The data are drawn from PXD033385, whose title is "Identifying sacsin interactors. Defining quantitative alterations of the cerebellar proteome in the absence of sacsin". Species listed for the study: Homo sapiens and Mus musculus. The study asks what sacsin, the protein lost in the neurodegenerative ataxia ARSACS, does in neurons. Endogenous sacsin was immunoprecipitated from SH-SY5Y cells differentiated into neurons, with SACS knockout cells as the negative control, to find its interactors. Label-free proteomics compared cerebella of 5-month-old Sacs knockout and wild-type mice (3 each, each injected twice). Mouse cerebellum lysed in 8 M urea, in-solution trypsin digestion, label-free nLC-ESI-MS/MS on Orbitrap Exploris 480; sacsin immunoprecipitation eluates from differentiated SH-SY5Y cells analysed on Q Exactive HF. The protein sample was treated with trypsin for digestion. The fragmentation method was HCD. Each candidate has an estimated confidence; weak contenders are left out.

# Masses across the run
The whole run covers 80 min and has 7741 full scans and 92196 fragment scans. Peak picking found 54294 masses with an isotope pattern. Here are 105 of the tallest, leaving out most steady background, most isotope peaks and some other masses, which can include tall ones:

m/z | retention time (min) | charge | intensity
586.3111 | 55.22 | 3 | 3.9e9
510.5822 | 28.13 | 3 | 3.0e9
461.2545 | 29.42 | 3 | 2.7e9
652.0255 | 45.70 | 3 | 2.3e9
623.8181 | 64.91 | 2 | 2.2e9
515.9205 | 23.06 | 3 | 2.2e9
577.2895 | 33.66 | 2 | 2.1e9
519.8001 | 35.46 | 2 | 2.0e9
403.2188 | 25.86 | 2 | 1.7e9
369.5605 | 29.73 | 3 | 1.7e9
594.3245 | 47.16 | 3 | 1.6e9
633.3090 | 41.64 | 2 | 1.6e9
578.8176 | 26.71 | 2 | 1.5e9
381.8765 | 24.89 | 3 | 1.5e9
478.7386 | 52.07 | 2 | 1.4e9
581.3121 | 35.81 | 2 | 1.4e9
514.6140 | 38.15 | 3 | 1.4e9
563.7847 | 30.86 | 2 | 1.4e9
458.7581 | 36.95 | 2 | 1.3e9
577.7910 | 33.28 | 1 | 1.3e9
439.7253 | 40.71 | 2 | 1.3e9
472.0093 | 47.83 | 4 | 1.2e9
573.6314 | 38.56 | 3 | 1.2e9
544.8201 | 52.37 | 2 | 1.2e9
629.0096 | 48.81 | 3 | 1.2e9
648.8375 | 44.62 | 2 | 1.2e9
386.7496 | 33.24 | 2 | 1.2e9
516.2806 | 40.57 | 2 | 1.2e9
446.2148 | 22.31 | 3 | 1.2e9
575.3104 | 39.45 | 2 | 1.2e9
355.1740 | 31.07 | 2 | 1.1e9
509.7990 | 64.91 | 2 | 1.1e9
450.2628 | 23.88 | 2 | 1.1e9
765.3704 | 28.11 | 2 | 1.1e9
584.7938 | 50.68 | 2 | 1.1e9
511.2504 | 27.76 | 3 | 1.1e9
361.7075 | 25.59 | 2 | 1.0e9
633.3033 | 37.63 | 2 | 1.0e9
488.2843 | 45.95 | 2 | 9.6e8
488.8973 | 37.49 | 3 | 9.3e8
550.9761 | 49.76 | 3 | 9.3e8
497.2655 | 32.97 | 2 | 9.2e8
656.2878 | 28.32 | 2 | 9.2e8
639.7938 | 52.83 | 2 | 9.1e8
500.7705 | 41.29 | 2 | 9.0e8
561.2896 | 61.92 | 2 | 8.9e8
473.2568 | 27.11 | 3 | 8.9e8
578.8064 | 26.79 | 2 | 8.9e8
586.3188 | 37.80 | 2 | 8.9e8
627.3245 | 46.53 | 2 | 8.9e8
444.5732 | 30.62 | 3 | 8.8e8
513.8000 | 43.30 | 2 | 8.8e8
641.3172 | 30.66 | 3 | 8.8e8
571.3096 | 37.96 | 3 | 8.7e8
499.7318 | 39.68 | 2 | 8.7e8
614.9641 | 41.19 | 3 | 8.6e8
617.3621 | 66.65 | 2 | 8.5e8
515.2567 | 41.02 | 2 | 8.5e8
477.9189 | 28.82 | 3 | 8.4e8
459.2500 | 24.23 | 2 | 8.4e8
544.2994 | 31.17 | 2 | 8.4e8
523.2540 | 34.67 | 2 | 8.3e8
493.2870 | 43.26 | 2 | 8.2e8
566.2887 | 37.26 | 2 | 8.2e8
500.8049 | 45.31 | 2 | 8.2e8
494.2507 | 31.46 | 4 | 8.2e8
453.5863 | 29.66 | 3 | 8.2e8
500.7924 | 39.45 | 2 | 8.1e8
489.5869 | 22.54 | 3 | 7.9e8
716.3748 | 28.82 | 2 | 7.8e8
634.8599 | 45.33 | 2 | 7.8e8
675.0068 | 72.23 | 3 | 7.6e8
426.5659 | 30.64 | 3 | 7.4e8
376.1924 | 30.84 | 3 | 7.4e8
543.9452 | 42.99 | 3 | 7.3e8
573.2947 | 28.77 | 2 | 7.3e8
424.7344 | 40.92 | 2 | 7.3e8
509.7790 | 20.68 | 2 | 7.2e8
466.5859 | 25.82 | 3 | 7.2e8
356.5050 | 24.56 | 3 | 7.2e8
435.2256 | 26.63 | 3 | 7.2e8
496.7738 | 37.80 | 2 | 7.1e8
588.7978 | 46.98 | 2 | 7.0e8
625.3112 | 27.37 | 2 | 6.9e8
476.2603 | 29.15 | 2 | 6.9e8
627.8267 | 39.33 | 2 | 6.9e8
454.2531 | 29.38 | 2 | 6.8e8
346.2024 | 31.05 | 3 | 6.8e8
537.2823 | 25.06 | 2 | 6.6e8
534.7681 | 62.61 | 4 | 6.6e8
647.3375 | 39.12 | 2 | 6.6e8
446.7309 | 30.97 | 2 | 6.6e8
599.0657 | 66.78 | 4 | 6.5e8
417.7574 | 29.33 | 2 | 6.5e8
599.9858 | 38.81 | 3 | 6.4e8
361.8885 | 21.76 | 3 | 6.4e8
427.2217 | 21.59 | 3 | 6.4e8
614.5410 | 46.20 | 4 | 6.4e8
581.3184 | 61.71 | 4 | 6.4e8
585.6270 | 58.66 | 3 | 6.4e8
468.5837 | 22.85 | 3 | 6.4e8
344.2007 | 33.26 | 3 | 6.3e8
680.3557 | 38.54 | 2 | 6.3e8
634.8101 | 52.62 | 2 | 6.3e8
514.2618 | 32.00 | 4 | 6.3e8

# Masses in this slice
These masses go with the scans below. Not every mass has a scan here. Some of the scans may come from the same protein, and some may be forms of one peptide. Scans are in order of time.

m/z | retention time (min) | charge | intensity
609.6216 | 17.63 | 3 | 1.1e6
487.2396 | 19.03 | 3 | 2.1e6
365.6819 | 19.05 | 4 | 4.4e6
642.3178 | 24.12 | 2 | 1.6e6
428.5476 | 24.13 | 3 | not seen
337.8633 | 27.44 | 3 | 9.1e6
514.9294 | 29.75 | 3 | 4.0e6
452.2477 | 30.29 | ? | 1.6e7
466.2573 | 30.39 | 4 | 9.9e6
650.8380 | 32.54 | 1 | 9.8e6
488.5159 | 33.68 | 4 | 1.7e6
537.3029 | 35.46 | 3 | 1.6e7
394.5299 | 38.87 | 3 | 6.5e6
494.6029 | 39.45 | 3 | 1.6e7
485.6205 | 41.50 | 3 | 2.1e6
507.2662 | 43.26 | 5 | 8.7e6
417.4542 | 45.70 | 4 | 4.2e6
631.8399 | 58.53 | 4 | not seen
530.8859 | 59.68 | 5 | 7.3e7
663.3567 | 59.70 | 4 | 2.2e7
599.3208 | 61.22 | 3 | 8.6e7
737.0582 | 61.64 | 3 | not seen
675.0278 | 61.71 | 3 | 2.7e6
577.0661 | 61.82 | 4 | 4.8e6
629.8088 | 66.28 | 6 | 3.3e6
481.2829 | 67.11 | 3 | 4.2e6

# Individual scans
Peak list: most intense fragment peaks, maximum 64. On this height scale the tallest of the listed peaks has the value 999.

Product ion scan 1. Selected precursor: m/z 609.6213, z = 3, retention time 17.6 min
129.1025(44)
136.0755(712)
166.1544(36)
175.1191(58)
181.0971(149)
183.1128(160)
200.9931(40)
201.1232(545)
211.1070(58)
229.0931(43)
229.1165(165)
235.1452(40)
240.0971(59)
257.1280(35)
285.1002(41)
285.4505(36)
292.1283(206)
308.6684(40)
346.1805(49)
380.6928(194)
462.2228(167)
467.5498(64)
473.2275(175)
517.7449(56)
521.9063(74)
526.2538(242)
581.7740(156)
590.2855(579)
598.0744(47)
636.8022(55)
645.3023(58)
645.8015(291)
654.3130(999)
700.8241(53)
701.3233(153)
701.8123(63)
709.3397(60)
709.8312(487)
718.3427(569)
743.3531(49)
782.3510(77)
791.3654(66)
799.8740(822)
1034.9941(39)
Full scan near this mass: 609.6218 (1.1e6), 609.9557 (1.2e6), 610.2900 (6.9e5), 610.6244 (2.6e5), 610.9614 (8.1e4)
Suggested sequence: EVYQQQQYGSGGRGNR
Assignment confidence: 99%
From: Heterogeneous nuclear ribonucleoprotein A/B (Hnrnpab, Q99020)
Assignments:
imm Y: 136.0755
y1: 175.1191
a2: 201.1232
b2-H2O: 211.1070
b2: 229.1165
internal-YQ: 292.1283
y6++: 308.6684
y3: 346.1805
y8++: 380.6928
y9++: 462.2228
y10-NH3++: 517.7449
y10++: 526.2538
y11-NH3++: 581.7740
y11++: 590.2855
y12-H2O++: 645.3023
y12-NH3++: 645.8015
y12++: 654.3130
y13-H2O++: 709.3397
y13-NH3++: 709.8312
y13++: 718.3427
y8-NH3: 743.3531
y14-NH3++: 791.3654
y14++: 799.8740

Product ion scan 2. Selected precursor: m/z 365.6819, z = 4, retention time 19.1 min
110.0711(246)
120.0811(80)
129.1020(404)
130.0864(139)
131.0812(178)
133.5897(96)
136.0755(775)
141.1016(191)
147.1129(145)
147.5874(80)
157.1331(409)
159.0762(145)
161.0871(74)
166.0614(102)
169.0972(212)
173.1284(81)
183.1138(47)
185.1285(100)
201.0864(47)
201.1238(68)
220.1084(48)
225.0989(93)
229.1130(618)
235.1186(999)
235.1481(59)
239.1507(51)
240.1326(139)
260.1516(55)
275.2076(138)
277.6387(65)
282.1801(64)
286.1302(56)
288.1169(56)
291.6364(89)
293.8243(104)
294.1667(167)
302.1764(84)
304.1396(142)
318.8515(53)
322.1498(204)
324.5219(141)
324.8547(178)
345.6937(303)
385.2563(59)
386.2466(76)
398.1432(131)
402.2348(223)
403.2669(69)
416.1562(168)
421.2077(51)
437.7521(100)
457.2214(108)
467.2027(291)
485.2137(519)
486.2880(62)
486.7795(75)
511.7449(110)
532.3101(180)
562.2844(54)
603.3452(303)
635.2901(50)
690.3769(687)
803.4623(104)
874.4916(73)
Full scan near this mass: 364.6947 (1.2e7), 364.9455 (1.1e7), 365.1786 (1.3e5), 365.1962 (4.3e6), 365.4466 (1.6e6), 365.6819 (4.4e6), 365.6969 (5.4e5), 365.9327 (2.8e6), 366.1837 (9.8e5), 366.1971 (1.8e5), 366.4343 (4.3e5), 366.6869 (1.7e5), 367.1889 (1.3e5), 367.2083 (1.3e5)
Suggested sequence: RHLEFSHDQYK
Assignment confidence: 90%
From: N-acetylneuraminate-9-phosphate synthase (Nans, Q99J77)
Assignments:
imm H: 110.0711
imm F: 120.0811
y1-H2O: 129.1020
y1-NH3: 130.0864
imm Y: 136.0755
y1: 147.1129
b2++: 147.5874
b2: 294.1667
y3-NH3: 421.2077
b8++: 511.7449
Likely also present: PHSYPALSAEQKK/4 at m/z 364.69, with b2 235.1186, y2 275.2076, b3 322.1498, y3 403.2669, b4 485.2137, y4 532.3101, y5 603.3452, y6 690.3769, y7 803.4623

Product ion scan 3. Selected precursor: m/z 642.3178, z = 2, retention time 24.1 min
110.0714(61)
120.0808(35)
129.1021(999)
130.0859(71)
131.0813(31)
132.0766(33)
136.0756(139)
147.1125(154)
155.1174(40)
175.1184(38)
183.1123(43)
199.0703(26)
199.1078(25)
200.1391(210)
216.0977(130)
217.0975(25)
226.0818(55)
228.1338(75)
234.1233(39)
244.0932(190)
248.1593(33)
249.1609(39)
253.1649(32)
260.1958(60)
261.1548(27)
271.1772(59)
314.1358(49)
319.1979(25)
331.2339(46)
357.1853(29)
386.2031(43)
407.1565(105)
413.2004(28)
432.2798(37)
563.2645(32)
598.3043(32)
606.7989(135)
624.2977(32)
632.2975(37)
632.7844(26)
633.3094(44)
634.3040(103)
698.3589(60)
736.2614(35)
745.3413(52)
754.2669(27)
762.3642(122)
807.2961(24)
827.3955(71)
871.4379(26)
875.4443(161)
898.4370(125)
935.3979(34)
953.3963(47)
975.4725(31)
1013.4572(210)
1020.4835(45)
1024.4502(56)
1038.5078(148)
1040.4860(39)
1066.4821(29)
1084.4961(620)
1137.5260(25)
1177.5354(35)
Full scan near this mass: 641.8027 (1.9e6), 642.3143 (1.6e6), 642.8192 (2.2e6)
Suggested sequence: AKADAECYTALK
Assignment confidence: 99%
From: Erlin-2 (Erlin2, Q8BFZ9)
Assignments:
y1-H2O: 129.1021
y1-NH3: 130.0859
imm Y: 136.0756
y1: 147.1125
b2-NH3: 183.1123
b2: 200.1391
b3-H2O: 253.1649
y2: 260.1958
b3: 271.1772
y3: 331.2339
b4: 386.2031
y4: 432.2798
y11++: 606.7989
precursor-H2O++: 633.3094
y6: 698.3589
y7: 827.3955
y8: 898.4370
b9-H2O: 935.3979
b9: 953.3963
y9: 1013.4572
b10: 1024.4502
y10-H2O: 1066.4821
y10: 1084.4961
b11: 1137.5260

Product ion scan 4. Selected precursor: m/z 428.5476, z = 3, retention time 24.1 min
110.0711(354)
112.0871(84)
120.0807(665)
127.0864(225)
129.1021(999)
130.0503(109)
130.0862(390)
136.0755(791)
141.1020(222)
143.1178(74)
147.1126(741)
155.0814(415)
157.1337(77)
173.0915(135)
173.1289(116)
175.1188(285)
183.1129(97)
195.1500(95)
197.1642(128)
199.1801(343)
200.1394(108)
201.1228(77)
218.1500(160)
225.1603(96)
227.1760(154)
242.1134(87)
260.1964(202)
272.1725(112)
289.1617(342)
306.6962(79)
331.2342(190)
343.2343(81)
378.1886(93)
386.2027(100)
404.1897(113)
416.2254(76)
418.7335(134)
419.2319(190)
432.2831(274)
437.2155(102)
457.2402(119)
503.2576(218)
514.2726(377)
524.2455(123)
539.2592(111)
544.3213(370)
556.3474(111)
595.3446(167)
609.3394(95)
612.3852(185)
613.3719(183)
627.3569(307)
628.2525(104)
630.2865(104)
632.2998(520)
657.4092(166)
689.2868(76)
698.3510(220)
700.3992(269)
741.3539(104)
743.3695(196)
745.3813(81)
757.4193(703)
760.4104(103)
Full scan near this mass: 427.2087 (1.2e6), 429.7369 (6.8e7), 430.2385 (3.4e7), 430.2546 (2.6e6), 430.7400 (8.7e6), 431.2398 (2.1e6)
Same neutral mass as scan 3, at another charge and at about the same time. The peaks in common include scan 3's b2, b4, y1, y2, y3, y4 and y6.
Suggested sequence: AKADAECYTALK
Assignment confidence: 99%
From: Erlin-2 (Erlin2, Q8BFZ9)
Assignments:
b3-H2O++: 127.0864
y1-H2O: 129.1021
y1-NH3: 130.0862
imm Y: 136.0755
y1: 147.1126
b2-NH3: 183.1129
b2: 200.1394
y2: 260.1964
y3: 331.2342
b4: 386.2027
y4: 432.2831
b5: 457.2402
y5: 595.3446
b7: 689.2868
y6: 698.3510

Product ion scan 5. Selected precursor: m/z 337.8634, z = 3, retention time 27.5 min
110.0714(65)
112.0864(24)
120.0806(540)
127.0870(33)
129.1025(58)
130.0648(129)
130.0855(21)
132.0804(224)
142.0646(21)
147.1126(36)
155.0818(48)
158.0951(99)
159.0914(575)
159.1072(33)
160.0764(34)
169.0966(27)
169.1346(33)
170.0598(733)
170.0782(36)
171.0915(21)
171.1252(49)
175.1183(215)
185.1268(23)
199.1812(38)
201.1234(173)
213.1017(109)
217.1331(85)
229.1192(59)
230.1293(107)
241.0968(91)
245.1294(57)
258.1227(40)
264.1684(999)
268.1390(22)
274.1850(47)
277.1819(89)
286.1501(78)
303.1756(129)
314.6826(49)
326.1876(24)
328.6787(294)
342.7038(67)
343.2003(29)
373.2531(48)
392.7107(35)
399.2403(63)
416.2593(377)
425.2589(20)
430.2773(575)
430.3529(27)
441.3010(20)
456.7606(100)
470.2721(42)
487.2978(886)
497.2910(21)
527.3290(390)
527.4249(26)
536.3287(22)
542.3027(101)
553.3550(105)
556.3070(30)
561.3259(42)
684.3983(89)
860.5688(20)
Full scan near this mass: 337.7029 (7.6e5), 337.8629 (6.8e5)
Suggested sequence: VDLMHLRK
Assignment confidence: 90%
From: Ras-related protein M-Ras (Mras, O08989)
Assignments:
imm H: 110.0714
imm R-NH3: 112.0864
y1-H2O: 129.1025
y1-NH3: 130.0855
y1: 147.1126
y4++: 277.1819
y5++: 342.7038
y6++: 399.2403
y7++: 456.7606
y4-NH3: 536.3287
y4: 553.3550
y5: 684.3983

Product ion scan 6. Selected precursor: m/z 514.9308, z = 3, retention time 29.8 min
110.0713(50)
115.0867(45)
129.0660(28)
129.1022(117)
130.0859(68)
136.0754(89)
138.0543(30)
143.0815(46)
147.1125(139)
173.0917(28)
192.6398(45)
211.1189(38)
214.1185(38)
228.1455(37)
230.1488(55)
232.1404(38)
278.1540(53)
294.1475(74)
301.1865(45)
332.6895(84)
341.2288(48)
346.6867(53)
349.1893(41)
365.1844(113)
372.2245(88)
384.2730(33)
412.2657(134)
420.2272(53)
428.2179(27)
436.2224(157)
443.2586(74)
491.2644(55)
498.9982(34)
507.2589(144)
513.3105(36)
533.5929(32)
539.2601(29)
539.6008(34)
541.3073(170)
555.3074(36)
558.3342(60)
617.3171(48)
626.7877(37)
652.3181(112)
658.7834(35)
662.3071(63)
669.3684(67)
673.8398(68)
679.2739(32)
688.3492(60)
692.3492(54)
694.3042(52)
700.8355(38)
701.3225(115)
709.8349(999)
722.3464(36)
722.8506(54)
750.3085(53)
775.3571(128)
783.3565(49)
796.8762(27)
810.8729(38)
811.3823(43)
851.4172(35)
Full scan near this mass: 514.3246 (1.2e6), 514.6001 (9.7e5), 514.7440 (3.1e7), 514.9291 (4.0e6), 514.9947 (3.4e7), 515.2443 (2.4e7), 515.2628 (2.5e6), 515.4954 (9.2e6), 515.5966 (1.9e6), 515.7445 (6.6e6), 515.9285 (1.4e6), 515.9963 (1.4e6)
Suggested sequence: GMRPLHYAAWQGR
Assignment confidence: 90%
From: Caskin-1 (Caskin1, Q6P9K8) (or a close relative)
Assignments:
imm H: 110.0713
imm Y: 136.0754
b3++: 173.0917
y2: 232.1404
b5++: 278.1540
b6++: 346.6867
b7++: 428.2179
b5: 555.3074
y5: 617.3171
y6: 688.3492
y7: 851.4172
Likely also present: ARLAEQAERYDDM[+15.9949]AAAMK/4 at m/z 514.74, with y1 147.1125, b2 228.1455, b3 341.2288, y3 349.1893, b4 412.2657, y4 420.2272, y5 491.2644, b5 541.3073, b6 669.3684

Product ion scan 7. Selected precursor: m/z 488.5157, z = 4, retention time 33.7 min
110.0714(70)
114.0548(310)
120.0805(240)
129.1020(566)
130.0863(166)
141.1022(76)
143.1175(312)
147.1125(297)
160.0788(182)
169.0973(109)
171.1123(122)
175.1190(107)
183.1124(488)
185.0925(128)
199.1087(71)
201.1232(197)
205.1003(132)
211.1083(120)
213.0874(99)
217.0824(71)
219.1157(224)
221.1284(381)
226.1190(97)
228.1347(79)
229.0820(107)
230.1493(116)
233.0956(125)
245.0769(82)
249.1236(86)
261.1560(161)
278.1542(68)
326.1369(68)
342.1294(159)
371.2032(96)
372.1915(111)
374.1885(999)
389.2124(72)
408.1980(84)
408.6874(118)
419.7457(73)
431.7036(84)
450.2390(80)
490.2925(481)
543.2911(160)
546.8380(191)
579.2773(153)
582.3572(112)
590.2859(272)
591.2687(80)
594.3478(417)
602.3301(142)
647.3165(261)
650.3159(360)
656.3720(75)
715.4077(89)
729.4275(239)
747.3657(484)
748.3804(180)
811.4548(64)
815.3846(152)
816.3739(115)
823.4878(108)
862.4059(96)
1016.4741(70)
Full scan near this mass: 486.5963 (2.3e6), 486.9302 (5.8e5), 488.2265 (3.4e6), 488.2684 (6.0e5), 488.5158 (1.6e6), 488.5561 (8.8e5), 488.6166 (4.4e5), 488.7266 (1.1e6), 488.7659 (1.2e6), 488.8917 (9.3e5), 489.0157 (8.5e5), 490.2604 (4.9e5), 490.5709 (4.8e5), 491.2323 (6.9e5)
Suggested sequence: MTPEDLTAIGVTKPGHRK
Assignment confidence: 90%
From: Caskin-1 (Caskin1, Q6P9K8) (or a close relative)
Assignments:
imm H: 110.0714
y1-H2O: 129.1020
y1-NH3: 130.0863
y1: 147.1125
a2: 205.1003
b2: 233.0956
y9++: 490.2925
y10++: 546.8380
y11++: 582.3572
y5: 594.3478
y15++: 811.4548
y7: 823.4878

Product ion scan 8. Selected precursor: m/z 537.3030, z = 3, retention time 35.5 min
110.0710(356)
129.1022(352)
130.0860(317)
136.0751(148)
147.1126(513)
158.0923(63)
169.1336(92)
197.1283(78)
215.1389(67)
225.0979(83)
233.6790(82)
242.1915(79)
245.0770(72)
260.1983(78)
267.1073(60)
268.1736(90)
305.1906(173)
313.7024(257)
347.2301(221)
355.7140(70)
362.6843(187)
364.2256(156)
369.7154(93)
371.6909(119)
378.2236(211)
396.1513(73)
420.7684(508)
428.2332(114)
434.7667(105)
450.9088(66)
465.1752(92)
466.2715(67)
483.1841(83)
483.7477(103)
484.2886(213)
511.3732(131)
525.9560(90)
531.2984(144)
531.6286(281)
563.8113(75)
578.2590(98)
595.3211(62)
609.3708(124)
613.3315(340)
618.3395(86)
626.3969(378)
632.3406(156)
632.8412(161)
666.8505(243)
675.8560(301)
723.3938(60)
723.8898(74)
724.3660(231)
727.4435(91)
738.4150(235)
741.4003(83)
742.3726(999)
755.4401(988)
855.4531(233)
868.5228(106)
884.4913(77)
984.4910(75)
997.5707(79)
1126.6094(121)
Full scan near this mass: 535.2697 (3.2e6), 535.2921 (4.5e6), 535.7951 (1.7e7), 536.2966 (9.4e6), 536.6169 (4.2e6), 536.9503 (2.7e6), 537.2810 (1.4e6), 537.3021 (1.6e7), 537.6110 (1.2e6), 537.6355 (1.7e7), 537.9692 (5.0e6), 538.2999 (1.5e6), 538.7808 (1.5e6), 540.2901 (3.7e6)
Suggested sequence: KRILDEIEEHSIK
Assignment confidence: 99%
From: Septin-2 (Septin2, P42208)
Assignments:
imm H: 110.0710
y1-H2O: 129.1022
y1-NH3: 130.0860
y1: 147.1126
internal-HS: 225.0979
internal-DE: 245.0770
y2: 260.1983
internal-EH: 267.1073
b2-NH3: 268.1736
b5-NH3++: 305.1906
b5++: 313.7024
y3: 347.2301
y6-H2O++: 362.6843
b6-NH3++: 369.7154
y6++: 371.6909
b6++: 378.2236
internal-EEH: 396.1513
y7++: 428.2332
b7++: 434.7667
y4-H2O: 466.2715
internal-EEHS: 483.1841
y8-H2O++: 483.7477
y4: 484.2886
b4: 511.3732
precursor-H2O+++: 531.2984
precursor-NH3+++: 531.6286
b9++: 563.8113
y5-H2O: 595.3211
b5-NH3: 609.3708
y5: 613.3315
b5: 626.3969
b10++: 632.3406
b10++ isotope: 632.8412
b11-H2O++: 666.8505
b11++: 675.8560
b12-H2O++: 723.3938
b12-NH3++: 723.8898
y6-H2O: 724.3660
a6: 727.4435
b6-NH3: 738.4150
y12++: 741.4003
y6: 742.3726
b6: 755.4401
y7: 855.4531
b7: 868.5228
y8: 984.4910
b8: 997.5707
b9: 1126.6094

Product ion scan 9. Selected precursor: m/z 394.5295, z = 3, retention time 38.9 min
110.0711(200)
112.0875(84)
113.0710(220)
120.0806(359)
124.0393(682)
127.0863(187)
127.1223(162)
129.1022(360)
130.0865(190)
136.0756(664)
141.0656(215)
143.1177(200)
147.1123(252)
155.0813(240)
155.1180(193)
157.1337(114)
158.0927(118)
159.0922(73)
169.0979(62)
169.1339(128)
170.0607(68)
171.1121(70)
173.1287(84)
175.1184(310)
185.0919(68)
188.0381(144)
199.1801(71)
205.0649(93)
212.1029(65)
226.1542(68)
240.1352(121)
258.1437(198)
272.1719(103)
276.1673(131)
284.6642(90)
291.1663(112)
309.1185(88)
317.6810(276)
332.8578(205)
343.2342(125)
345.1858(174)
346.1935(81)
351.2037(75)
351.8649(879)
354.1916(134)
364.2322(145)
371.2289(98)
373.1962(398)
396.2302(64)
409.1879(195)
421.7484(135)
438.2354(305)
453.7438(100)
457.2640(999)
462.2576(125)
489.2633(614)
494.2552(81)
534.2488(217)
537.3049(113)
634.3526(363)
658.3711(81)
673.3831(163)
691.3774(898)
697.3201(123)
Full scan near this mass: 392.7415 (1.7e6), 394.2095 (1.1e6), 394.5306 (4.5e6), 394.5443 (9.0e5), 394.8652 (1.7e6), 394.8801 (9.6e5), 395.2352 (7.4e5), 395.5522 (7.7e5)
Suggested sequence: GM[+15.9949]ADRIISM[+15.9949]R
Assignment confidence: 90%
From: Aspartate aminotransferase, mitochondrial (Got2, P05202)
Assignments:
imm R-NH3: 112.0875
b2-CH4SO: 141.0656
y1-NH3: 158.0927
y1: 175.1184
b2: 205.0649
b3-CH4SO: 212.1029
y3-CH4SO: 345.1858
y6-CH4SO++: 364.2322
precursor-CH4SO+++: 373.1962
y6++: 396.2302
y3: 409.1879
y7-CH4SO++: 421.7484
y7++: 453.7438
y8-CH4SO++: 457.2640
y8++: 489.2633

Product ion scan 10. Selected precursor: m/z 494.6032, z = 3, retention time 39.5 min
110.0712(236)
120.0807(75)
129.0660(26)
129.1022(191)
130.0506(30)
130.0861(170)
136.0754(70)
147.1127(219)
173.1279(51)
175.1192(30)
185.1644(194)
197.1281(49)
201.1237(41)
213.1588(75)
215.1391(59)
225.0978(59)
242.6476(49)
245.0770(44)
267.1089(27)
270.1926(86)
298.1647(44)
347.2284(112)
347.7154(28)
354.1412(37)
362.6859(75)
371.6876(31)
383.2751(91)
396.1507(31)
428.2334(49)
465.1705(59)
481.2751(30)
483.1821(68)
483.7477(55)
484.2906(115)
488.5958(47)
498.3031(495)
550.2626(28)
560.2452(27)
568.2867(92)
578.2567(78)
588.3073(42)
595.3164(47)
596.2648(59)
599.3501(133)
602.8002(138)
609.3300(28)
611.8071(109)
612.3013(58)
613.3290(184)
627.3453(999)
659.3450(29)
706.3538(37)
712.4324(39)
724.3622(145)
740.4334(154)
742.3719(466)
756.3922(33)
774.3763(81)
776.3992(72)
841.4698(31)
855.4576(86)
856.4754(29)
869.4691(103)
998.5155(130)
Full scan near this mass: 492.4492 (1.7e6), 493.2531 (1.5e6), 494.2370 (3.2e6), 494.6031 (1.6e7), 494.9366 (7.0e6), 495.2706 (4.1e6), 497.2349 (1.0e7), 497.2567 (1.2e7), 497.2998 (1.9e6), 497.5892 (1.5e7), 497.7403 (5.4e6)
Compared with scan 8, this peptide measures about 128.10 Da lighter. The peaks in common include that scan's y1, y3, y4, y5, y6, y6++, y7 and y7++. Moved by the same mass: that scan's b4 to 383.2751 (b3 here), b5 to 498.3031 (b4 here), b6 to 627.3453 (b5 here), b7 to 740.4334 (b6 here), b8 to 869.4691 (b7 here).
Suggested sequence: RILDEIEEHSIK
Assignment confidence: 99%
From: Septin-2 (Septin2, P42208)
Assignments:
imm H: 110.0712
y1-H2O: 129.1022
y1-NH3: 130.0861
y1: 147.1127
internal-SI-CO: 173.1279
internal-SI: 201.1237
internal-HS: 225.0978
y4++: 242.6476
internal-DE: 245.0770
internal-EH: 267.1089
b2: 270.1926
y5-H2O++: 298.1647
y3: 347.2284
internal-EHS: 354.1412
y6-H2O++: 362.6859
y6++: 371.6876
b3: 383.2751
internal-EEH: 396.1507
y7++: 428.2334
b4-NH3: 481.2751
internal-EEHS: 483.1821
y8-H2O++: 483.7477
y4: 484.2906
precursor-H2O+++: 488.5958
b4: 498.3031
y9++: 550.2626
b9++: 568.2867
y5-H2O: 595.3164
a5: 599.3501
b10-H2O++: 602.8002
b5-H2O: 609.3300
b10++: 611.8071
y5: 613.3290
b5: 627.3453
b11-H2O++: 659.3450
a6: 712.4324
y6-H2O: 724.3622
b6: 740.4334
y6: 742.3719
y7: 855.4576
b7: 869.4691
b8: 998.5155

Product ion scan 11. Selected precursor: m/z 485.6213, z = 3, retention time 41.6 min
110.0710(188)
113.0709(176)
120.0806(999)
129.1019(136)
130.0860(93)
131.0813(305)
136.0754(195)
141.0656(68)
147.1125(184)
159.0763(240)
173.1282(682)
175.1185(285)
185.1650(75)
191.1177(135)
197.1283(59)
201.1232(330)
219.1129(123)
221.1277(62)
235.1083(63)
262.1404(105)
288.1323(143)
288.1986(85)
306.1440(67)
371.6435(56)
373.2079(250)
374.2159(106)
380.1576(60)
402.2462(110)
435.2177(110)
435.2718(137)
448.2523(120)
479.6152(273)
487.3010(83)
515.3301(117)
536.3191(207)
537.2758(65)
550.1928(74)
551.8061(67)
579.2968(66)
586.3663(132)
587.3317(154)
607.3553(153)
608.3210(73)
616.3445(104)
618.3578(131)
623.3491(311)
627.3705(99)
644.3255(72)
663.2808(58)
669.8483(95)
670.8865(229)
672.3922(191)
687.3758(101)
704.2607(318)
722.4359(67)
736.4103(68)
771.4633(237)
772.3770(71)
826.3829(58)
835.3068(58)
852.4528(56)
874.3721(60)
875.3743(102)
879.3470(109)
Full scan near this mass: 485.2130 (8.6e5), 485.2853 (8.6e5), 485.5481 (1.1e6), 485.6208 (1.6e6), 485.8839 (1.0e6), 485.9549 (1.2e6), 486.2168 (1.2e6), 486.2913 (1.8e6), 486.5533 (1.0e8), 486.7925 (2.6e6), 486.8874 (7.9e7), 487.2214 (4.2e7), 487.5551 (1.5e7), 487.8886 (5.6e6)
Suggested sequence: QLLREASAALQVR
Assignment confidence: 85%
Lower-ranked matches: LSLRPTVAELQAR with an M+1 precursor (confidence 5%)
The evidence is split between these peptides.
From: Caskin-1 (Caskin1, Q6P9K8)
Assignments, taking the likeliest candidate:
y1: 175.1185
y3: 402.2462
precursor-H2O+++: 479.6152
y4: 515.3301
y5: 586.3663
y11++: 607.3553
b5-NH3: 623.3491
b8-NH3: 852.4528

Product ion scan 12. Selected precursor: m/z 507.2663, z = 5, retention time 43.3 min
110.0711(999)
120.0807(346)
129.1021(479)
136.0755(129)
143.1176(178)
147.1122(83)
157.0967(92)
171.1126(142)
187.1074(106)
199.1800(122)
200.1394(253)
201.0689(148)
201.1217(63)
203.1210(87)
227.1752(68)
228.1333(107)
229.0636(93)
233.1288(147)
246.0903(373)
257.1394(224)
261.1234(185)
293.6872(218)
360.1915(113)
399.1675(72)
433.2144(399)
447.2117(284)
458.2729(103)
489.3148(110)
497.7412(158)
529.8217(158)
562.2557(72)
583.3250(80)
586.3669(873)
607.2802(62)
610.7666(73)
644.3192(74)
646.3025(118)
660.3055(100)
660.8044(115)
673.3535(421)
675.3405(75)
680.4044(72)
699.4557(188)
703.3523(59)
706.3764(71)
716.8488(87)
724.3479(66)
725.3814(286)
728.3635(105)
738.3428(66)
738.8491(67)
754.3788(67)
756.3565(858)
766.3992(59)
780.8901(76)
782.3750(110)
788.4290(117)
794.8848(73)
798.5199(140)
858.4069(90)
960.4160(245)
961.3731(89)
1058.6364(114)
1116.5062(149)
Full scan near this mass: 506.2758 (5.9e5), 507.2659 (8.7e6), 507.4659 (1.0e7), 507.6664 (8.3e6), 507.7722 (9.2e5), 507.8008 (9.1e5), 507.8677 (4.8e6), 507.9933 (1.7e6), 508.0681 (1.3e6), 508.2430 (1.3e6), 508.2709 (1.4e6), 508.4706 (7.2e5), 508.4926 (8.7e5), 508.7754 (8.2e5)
Suggested sequence: MNLGVGAYRDDN[-17.0265]GKPYVLPSVRK
Assignment confidence: 30%
From: Aspartate aminotransferase, mitochondrial (Got2, P05202), if the peptide is right
Assignments:
y1-H2O: 129.1021
imm Y: 136.0755
y1: 147.1122
internal-VGA: 228.1333
b2-NH3: 229.0636
b2: 246.0903
y5++: 293.6872
internal-PYV: 360.1915
b4-NH3: 399.1675
y4: 489.3148
y9++: 529.8217
y5: 586.3669
y18+++: 673.3535
y6: 699.4557
y19+++: 706.3764
y20+++: 725.3814
y7: 798.5199
y9: 1058.6364

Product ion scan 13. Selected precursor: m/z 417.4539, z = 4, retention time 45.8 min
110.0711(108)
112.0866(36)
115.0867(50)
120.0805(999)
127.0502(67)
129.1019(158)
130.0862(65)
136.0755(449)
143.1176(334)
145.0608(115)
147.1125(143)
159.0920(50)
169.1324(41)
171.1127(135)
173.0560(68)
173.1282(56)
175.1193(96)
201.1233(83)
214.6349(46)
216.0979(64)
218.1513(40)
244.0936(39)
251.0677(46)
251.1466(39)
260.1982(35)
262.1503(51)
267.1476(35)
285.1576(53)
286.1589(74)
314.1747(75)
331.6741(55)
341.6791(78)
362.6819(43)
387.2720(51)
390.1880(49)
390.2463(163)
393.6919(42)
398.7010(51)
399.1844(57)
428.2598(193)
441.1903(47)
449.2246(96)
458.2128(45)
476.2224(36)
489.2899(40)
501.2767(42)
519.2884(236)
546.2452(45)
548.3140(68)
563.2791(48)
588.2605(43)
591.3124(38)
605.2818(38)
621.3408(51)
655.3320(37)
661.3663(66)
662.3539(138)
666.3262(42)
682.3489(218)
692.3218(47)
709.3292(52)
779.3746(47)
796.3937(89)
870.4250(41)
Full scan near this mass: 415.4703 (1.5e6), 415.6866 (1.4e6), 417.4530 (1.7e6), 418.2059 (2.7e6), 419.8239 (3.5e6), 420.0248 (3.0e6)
Suggested sequence: DGFRFFTNYESRK
Assignment confidence: 99%
From: Pyridoxine-5'-phosphate oxidase (Pnpo, Q91XF0)
Assignments:
imm R-NH3: 112.0866
imm F: 120.0805
y1-H2O: 129.1019
y1-NH3: 130.0862
imm Y: 136.0755
a2: 145.0608
y1: 147.1125
b2: 173.0560
internal-TN: 216.0979
y5++: 341.6791
y6-NH3++: 390.1880
y3: 390.2463
y6++: 398.7010
y7++: 449.2246
b4-H2O: 458.2128
b4: 476.2224
y4-H2O: 501.2767
y4: 519.2884
b5-H2O: 605.2818
y5: 682.3489
y6-NH3: 779.3746
y6: 796.3937

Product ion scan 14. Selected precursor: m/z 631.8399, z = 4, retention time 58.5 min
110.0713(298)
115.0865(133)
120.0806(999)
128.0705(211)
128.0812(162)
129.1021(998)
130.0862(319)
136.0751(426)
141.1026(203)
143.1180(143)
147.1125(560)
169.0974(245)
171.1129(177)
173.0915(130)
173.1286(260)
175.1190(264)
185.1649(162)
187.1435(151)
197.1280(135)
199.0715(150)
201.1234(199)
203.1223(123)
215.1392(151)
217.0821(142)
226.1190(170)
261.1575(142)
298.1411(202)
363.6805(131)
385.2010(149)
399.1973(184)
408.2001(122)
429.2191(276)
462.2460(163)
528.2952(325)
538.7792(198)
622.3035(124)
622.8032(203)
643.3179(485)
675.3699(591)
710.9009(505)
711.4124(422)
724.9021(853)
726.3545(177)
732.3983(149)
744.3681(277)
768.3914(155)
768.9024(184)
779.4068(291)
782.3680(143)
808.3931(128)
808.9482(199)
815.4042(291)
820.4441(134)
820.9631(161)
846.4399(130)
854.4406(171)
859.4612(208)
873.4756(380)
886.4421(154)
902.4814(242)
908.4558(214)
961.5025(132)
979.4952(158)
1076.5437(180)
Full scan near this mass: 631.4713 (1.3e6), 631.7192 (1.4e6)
Suggested sequence: VRAGGPGLERAEVGVPAEFGIWTR
Assignment confidence: 90%
From: Filamin-A (Flna, Q8BTM8)
Assignments:
b2-NH3++: 120.0806
y1: 175.1190
internal-PAE: 298.1411
y3: 462.2460
y9++: 538.7792
b14++: 675.3699
b15++: 724.9021
y6: 779.4068
b17++: 808.9482
b9-NH3: 820.4441
b18++: 873.4756
y7: 908.4558
y8-H2O: 961.5025
y8: 979.4952
y9: 1076.5437

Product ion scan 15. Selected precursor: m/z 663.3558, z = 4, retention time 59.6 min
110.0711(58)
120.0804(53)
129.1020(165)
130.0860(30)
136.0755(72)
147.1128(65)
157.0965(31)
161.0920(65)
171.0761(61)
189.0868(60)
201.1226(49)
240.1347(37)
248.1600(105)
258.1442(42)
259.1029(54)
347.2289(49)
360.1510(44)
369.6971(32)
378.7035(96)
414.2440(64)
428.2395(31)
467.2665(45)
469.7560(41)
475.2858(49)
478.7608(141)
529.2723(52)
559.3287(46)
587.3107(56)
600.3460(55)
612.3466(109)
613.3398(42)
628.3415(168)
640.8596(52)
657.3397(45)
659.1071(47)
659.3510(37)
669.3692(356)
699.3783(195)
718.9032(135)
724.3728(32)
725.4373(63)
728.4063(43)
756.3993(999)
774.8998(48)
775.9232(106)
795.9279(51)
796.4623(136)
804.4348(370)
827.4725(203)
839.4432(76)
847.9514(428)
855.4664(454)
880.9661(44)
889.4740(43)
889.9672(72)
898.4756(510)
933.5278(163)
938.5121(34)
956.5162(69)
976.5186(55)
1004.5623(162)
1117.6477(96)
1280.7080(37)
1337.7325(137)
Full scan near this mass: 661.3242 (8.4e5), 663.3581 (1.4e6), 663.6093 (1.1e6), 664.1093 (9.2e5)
Suggested sequence: DGRISVAGVTSGNVGYLAHAIHQVTK
Assignment confidence: 99%
From: Aspartate aminotransferase, mitochondrial (Got2, P05202)
Assignments:
imm H: 110.0711
y1-H2O: 129.1020
y1-NH3: 130.0860
imm Y: 136.0755
y1: 147.1128
internal-GV: 157.0965
internal-TS-CO: 161.0920
internal-TS-H2O: 171.0761
internal-TS: 189.0868
internal-IS: 201.1226
internal-SVA-H2O: 240.1347
y2: 248.1600
internal-SVA: 258.1442
internal-SGN: 259.1029
y3: 347.2289
internal-TSGN: 360.1510
b8-H2O++: 369.6971
b8++: 378.7035
internal-GRIS: 414.2440
b9++: 428.2395
y8++: 467.2665
b10-H2O++: 469.7560
y4: 475.2858
b10++: 478.7608
b5: 529.2723
y10++: 559.3287
a6: 600.3460
y5: 612.3466
b6: 628.3415
y11++: 640.8596
b14++: 657.3397
y12++: 669.3692
b7: 699.3783
y13++: 718.9032
a8: 728.4063
b8: 756.3993
y14++: 775.9232
y15-NH3++: 795.9279
y7: 796.4623
y15++: 804.4348
a9: 827.4725
y16-NH3++: 839.4432
y16++: 847.9514
b9: 855.4664
y17-H2O++: 889.4740
y17-NH3++: 889.9672
y17++: 898.4756
y8: 933.5278
b10-H2O: 938.5121
b10: 956.5162
y19++: 976.5186
y9: 1004.5623
y10: 1117.6477
y11: 1280.7080
y12: 1337.7325

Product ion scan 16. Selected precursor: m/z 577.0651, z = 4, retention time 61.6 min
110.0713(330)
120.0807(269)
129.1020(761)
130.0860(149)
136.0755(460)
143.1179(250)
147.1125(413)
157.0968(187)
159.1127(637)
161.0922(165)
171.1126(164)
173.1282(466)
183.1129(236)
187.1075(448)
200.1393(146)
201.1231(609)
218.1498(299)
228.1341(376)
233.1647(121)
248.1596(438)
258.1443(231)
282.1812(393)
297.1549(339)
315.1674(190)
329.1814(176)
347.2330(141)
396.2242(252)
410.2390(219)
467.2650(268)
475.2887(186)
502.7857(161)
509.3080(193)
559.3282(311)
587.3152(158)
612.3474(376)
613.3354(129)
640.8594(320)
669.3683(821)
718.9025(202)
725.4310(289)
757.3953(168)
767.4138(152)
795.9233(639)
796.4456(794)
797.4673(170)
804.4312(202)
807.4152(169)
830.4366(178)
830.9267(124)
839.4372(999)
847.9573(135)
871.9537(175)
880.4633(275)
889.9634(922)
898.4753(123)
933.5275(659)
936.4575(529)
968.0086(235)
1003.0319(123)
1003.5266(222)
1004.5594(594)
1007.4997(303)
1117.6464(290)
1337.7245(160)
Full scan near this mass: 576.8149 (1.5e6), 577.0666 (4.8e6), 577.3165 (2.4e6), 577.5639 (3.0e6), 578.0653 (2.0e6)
Suggested sequence: unassigned

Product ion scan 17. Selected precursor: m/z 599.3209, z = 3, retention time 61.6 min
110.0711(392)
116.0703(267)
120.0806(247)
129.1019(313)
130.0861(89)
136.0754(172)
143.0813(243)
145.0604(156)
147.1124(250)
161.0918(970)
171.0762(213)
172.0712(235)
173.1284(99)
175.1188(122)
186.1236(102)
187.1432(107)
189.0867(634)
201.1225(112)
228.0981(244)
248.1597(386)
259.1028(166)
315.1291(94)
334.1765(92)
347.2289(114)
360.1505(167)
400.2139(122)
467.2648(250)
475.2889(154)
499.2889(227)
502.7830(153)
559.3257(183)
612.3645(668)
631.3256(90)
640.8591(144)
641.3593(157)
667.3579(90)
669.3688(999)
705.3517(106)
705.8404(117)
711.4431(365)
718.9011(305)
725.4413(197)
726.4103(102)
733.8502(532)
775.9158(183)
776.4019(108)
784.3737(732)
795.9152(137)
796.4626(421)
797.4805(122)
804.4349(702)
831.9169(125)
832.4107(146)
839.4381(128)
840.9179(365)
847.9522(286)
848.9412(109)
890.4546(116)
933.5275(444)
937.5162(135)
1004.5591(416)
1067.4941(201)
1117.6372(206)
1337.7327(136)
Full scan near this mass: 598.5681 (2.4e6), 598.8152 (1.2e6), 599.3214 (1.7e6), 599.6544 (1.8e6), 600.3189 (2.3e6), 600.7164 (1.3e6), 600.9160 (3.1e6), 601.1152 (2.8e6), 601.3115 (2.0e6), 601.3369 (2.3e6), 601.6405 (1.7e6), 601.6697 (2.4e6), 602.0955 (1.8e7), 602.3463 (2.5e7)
Against scan 15, this peptide measures about 854.45 Da lighter. The peaks in common include scan 15's y10++, y11++, y12, y12++, y13++, y14++, y15++ and y16++.
Suggested sequence: TSGNVGYLAHAIHQVTK
Assignment confidence: 99%
From: Aspartate aminotransferase, mitochondrial (Got2, P05202)
Assignments:
imm H: 110.0711
y2-NH3++: 116.0703
y1-H2O: 129.1019
y1-NH3: 130.0861
imm Y: 136.0754
internal-SG: 145.0604
y1: 147.1124
a2: 161.0918
b2-H2O: 171.0762
internal-GN: 172.0712
internal-VT-CO: 173.1284
b2: 189.0867
internal-VT: 201.1225
b3-H2O: 228.0981
y2: 248.1597
internal-SGN: 259.1028
internal-GYL: 334.1765
y3: 347.2289
b4: 360.1505
y8++: 467.2648
y4: 475.2889
y9++: 502.7830
y10++: 559.3257
y11++: 640.8591
y11++ isotope: 641.3593
y12++: 669.3688
y13++: 718.9011
y14++: 775.9158
y15-NH3++: 795.9152
y7: 796.4626
y15++: 804.4349
y16-NH3++: 839.4381
y16++: 847.9522
y8: 933.5275
y9: 1004.5591
y10: 1117.6372
y12: 1337.7327

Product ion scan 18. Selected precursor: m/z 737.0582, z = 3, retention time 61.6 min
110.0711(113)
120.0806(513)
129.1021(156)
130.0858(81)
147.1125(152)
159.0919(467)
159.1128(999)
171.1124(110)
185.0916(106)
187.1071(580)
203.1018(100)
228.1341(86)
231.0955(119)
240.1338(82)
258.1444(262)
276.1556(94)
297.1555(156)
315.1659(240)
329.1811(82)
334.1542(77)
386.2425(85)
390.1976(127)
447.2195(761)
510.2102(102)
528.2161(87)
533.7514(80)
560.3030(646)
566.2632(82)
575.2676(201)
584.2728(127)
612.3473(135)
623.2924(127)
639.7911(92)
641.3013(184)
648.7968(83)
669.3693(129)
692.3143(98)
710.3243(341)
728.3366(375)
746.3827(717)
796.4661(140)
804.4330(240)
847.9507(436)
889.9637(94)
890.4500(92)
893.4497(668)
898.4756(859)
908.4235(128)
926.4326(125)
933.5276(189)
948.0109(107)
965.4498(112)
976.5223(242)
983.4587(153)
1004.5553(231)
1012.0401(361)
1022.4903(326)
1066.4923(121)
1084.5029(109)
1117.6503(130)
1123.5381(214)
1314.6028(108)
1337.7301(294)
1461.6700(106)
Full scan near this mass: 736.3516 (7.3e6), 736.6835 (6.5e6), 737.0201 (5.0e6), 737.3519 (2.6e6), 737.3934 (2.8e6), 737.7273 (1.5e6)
Against scan 17, this peptide measures about 413.21 Da heavier. Shared peaks include scan 17's y7, y8, y9, y10, y12, y12++, y15++ and y16++.
Suggested sequence: SVAGVTSGNVGYLAHAIHQVTK
Assignment confidence: 99%
From: Aspartate aminotransferase, mitochondrial (Got2, P05202)
Assignments:
imm H: 110.0711
y1-H2O: 129.1021
y1-NH3: 130.0858
y1: 147.1125
a2: 159.1128
internal-VA: 171.1124
b2: 187.1071
internal-QV: 228.1341
b3-H2O: 240.1338
b3: 258.1444
b4-H2O: 297.1555
b4: 315.1659
internal-QVT: 329.1811
y5: 612.3473
y12++: 669.3693
y7: 796.4661
y15++: 804.4330
y16++: 847.9507
y17-NH3++: 889.9637
y17++: 898.4756
y8: 933.5276
y18++: 948.0109
y19++: 976.5223
y9: 1004.5553
y20++: 1012.0401
y10: 1117.6503
y12: 1337.7301

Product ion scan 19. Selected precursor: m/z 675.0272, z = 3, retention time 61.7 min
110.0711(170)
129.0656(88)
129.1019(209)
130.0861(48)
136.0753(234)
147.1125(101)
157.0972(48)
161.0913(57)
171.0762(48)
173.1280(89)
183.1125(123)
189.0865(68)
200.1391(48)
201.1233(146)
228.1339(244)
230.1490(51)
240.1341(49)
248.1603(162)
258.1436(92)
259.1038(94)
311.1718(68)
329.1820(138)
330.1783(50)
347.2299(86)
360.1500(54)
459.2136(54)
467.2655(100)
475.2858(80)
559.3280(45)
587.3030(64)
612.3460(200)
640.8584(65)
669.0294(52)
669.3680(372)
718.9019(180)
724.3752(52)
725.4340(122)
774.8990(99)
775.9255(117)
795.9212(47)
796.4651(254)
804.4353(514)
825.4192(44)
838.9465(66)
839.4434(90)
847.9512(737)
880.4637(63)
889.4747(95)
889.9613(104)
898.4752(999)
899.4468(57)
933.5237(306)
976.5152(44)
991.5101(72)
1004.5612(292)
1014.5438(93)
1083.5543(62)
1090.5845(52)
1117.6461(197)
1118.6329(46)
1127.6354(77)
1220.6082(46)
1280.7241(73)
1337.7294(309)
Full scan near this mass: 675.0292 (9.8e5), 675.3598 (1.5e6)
Compared with scan 18, this peptide measures about 186.09 Da lighter. Shared peaks include that scan's y9, y10, y12, y12++, y15++, y16++, y17++ and y19++.
Suggested sequence: AGVTSGNVGYLAHAIHQVTK
Assignment confidence: 99%
From: Aspartate aminotransferase, mitochondrial (Got2, P05202)
Assignments:
imm H: 110.0711
b2: 129.0656
y1-H2O: 129.1019
y1-NH3: 130.0861
imm Y: 136.0753
y1: 147.1125
internal-GV: 157.0972
internal-TS-CO: 161.0913
internal-TS-H2O: 171.0762
internal-VT-CO: 173.1280
internal-VT-H2O: 183.1125
internal-TS: 189.0865
a3: 200.1391
internal-VT: 201.1233
b3: 228.1339
y2-H2O: 230.1490
internal-GVT-H2O: 240.1341
y2: 248.1603
internal-GVT: 258.1436
internal-SGN: 259.1038
b4-H2O: 311.1718
b4: 329.1820
y3: 347.2299
internal-TSGN: 360.1500
y8++: 467.2655
y4: 475.2858
y10++: 559.3280
y5: 612.3460
y11++: 640.8584
precursor-H2O+++: 669.0294
y12++: 669.3680
y13++: 718.9019
y6: 725.4340
b16++: 774.8990
y14++: 775.9255
y15-NH3++: 795.9212
y7: 796.4651
y15++: 804.4353
y16-H2O++: 838.9465
y16-NH3++: 839.4434
y16++: 847.9512
y17-H2O++: 889.4747
y17-NH3++: 889.9613
y17++: 898.4752
y8: 933.5237
y19++: 976.5152
y9: 1004.5612
y10: 1117.6461
y12: 1337.7294

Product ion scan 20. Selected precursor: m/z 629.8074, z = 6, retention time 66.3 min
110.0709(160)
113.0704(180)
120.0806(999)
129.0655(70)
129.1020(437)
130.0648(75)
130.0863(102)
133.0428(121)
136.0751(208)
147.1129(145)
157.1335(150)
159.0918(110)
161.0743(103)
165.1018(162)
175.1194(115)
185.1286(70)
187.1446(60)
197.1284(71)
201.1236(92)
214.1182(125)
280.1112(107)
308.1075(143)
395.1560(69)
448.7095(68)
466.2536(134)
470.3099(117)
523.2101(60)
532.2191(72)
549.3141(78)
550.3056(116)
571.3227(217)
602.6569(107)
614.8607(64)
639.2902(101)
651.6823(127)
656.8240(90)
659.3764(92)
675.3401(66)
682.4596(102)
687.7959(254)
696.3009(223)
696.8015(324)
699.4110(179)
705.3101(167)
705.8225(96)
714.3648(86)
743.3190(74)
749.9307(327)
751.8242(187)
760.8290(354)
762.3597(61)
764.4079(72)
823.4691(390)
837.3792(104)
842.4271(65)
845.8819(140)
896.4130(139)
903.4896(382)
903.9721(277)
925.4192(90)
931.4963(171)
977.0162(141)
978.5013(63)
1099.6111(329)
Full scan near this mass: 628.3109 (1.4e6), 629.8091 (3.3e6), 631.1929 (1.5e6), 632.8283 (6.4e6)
Suggested sequence: EGSSHNWQHITDQIGMFC[+57.0215]FTGLKPEQVERLTK
Assignment confidence: 90%
From: Aspartate aminotransferase, mitochondrial (Got2, P05202)
Assignments:
imm H: 110.0709
imm F: 120.0806
y1-H2O: 129.1020
y1-NH3: 130.0863
imm C(cam): 133.0428
y1: 147.1129
imm W: 159.0918
internal-FC[+57.0215]-CO: 280.1112
internal-FC[+57.0215]: 308.1075
b9-H2O++: 523.2101
b9++: 532.2191
y14+++: 549.3141
y9++: 550.3056
y15+++: 602.6569
b11++: 639.2902
y16+++: 651.6823
b12-H2O++: 687.7959
b12++: 696.8015
y12++: 699.4110
y18+++: 714.3648
y13++: 749.9307
b13-H2O++: 751.8242
b13++: 760.8290
y14++: 823.4691
b15-NH3++: 837.3792
b15++: 845.8819
y15++: 903.4896
y16++: 977.0162
y9: 1099.6111

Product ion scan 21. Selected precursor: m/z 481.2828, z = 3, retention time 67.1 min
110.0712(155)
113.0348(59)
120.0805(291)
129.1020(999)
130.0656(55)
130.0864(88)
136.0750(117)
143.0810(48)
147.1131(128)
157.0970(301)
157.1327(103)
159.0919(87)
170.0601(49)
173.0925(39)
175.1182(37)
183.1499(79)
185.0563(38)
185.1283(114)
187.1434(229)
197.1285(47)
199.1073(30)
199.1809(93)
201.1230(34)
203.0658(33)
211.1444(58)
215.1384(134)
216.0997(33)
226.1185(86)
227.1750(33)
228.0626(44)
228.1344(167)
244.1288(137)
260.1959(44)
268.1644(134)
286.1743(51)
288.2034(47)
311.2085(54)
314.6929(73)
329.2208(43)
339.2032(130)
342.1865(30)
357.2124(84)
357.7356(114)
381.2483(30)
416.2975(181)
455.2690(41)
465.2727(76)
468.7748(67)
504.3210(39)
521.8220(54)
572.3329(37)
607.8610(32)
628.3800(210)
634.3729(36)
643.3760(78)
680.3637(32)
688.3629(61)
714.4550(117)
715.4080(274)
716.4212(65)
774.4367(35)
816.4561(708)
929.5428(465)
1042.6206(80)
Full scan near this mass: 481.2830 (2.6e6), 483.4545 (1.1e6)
Suggested sequence: [+43.0058]-IAATILTSPDLRK
Assignment confidence: 85%
From: Aspartate aminotransferase, mitochondrial (Got2, P05202)
Assignments:
a1: 129.1020
y1-NH3: 130.0864
internal-AA: 143.0810
y1: 147.1131
b1: 157.0970
internal-AT: 173.0925
internal-TI-CO: 187.1434
internal-TI-H2O: 197.1285
internal-IL-CO: 199.1809
internal-TI: 215.1384
internal-AAT-H2O: 226.1185
internal-IL: 227.1750
b2: 228.1344
internal-AAT: 244.1288
internal-ATI-H2O: 268.1644
internal-ATI: 286.1743
y5++: 314.6929
internal-AATI: 357.2124
y3: 416.2975
y8++: 465.2727
y9++: 521.8220
y10++: 572.3329
y11++: 607.8610
y5: 628.3800
y12-H2O++: 634.3729
y12++: 643.3760
y6: 715.4080
y7: 816.4561
y8: 929.5428
y9: 1042.6206

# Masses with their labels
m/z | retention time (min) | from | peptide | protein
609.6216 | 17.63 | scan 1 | EVYQQQQYGSGGRGNR | Hnrnpab
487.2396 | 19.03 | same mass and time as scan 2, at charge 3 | RHLEFSHDQYK | Nans
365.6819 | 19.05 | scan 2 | RHLEFSHDQYK | Nans
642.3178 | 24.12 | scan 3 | AKADAECYTALK | Erlin2
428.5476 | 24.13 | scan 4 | AKADAECYTALK | Erlin2
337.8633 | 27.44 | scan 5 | VDLMHLRK | Mras
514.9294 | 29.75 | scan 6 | GMRPLHYAAWQGR | Caskin1 (or a close relative)
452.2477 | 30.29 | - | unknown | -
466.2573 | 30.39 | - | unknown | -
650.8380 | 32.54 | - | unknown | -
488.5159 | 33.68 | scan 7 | MTPEDLTAIGVTKPGHRK | Caskin1 (or a close relative)
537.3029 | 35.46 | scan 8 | KRILDEIEEHSIK | Septin2
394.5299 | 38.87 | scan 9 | GM[+15.9949]ADRIISM[+15.9949]R | Got2
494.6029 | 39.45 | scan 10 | RILDEIEEHSIK | Septin2
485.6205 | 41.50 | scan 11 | QLLREASAALQVR | Caskin1
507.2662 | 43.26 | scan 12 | MNLGVGAYRDDN[-17.0265]GKPYVLPSVRK (only a guess) | Got2, if the peptide is right
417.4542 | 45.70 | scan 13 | DGFRFFTNYESRK | Pnpo
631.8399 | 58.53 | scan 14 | VRAGGPGLERAEVGVPAEFGIWTR | Flna
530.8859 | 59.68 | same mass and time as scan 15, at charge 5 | DGRISVAGVTSGNVGYLAHAIHQVTK | Got2
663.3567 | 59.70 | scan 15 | DGRISVAGVTSGNVGYLAHAIHQVTK | Got2
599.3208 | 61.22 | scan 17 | TSGNVGYLAHAIHQVTK | Got2
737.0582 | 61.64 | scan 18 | SVAGVTSGNVGYLAHAIHQVTK | Got2
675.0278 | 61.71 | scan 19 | AGVTSGNVGYLAHAIHQVTK | Got2
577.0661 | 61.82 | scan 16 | unknown | -
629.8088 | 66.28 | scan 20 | EGSSHNWQHITDQIGMFC[+57.0215]FTGLKPEQVERLTK | Got2
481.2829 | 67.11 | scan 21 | [+43.0058]-IAATILTSPDLRK | Got2

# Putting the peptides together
- Scans 6, 7 and 11: 3 peptides of Caskin-1 (Caskin1, Q6P9K8). These scans cover residues 82-94, 275-287 and 510-527 of its 1431 residues. 2 of the peptides could also come from a close relative.
- Scans 8 and 10: 2 peptides of Septin-2 (Septin2, P42208). These scans cover residues 197-209 of its 361 residues.
- Scans 9, 15, 17, 18, 19, 20 and 21: 7 peptides of Aspartate aminotransferase, mitochondrial (Got2, P05202). These scans cover residues 326-338, 346-355, 365-396 and 405-430 of its 430 residues. Scan 12 may belong here too.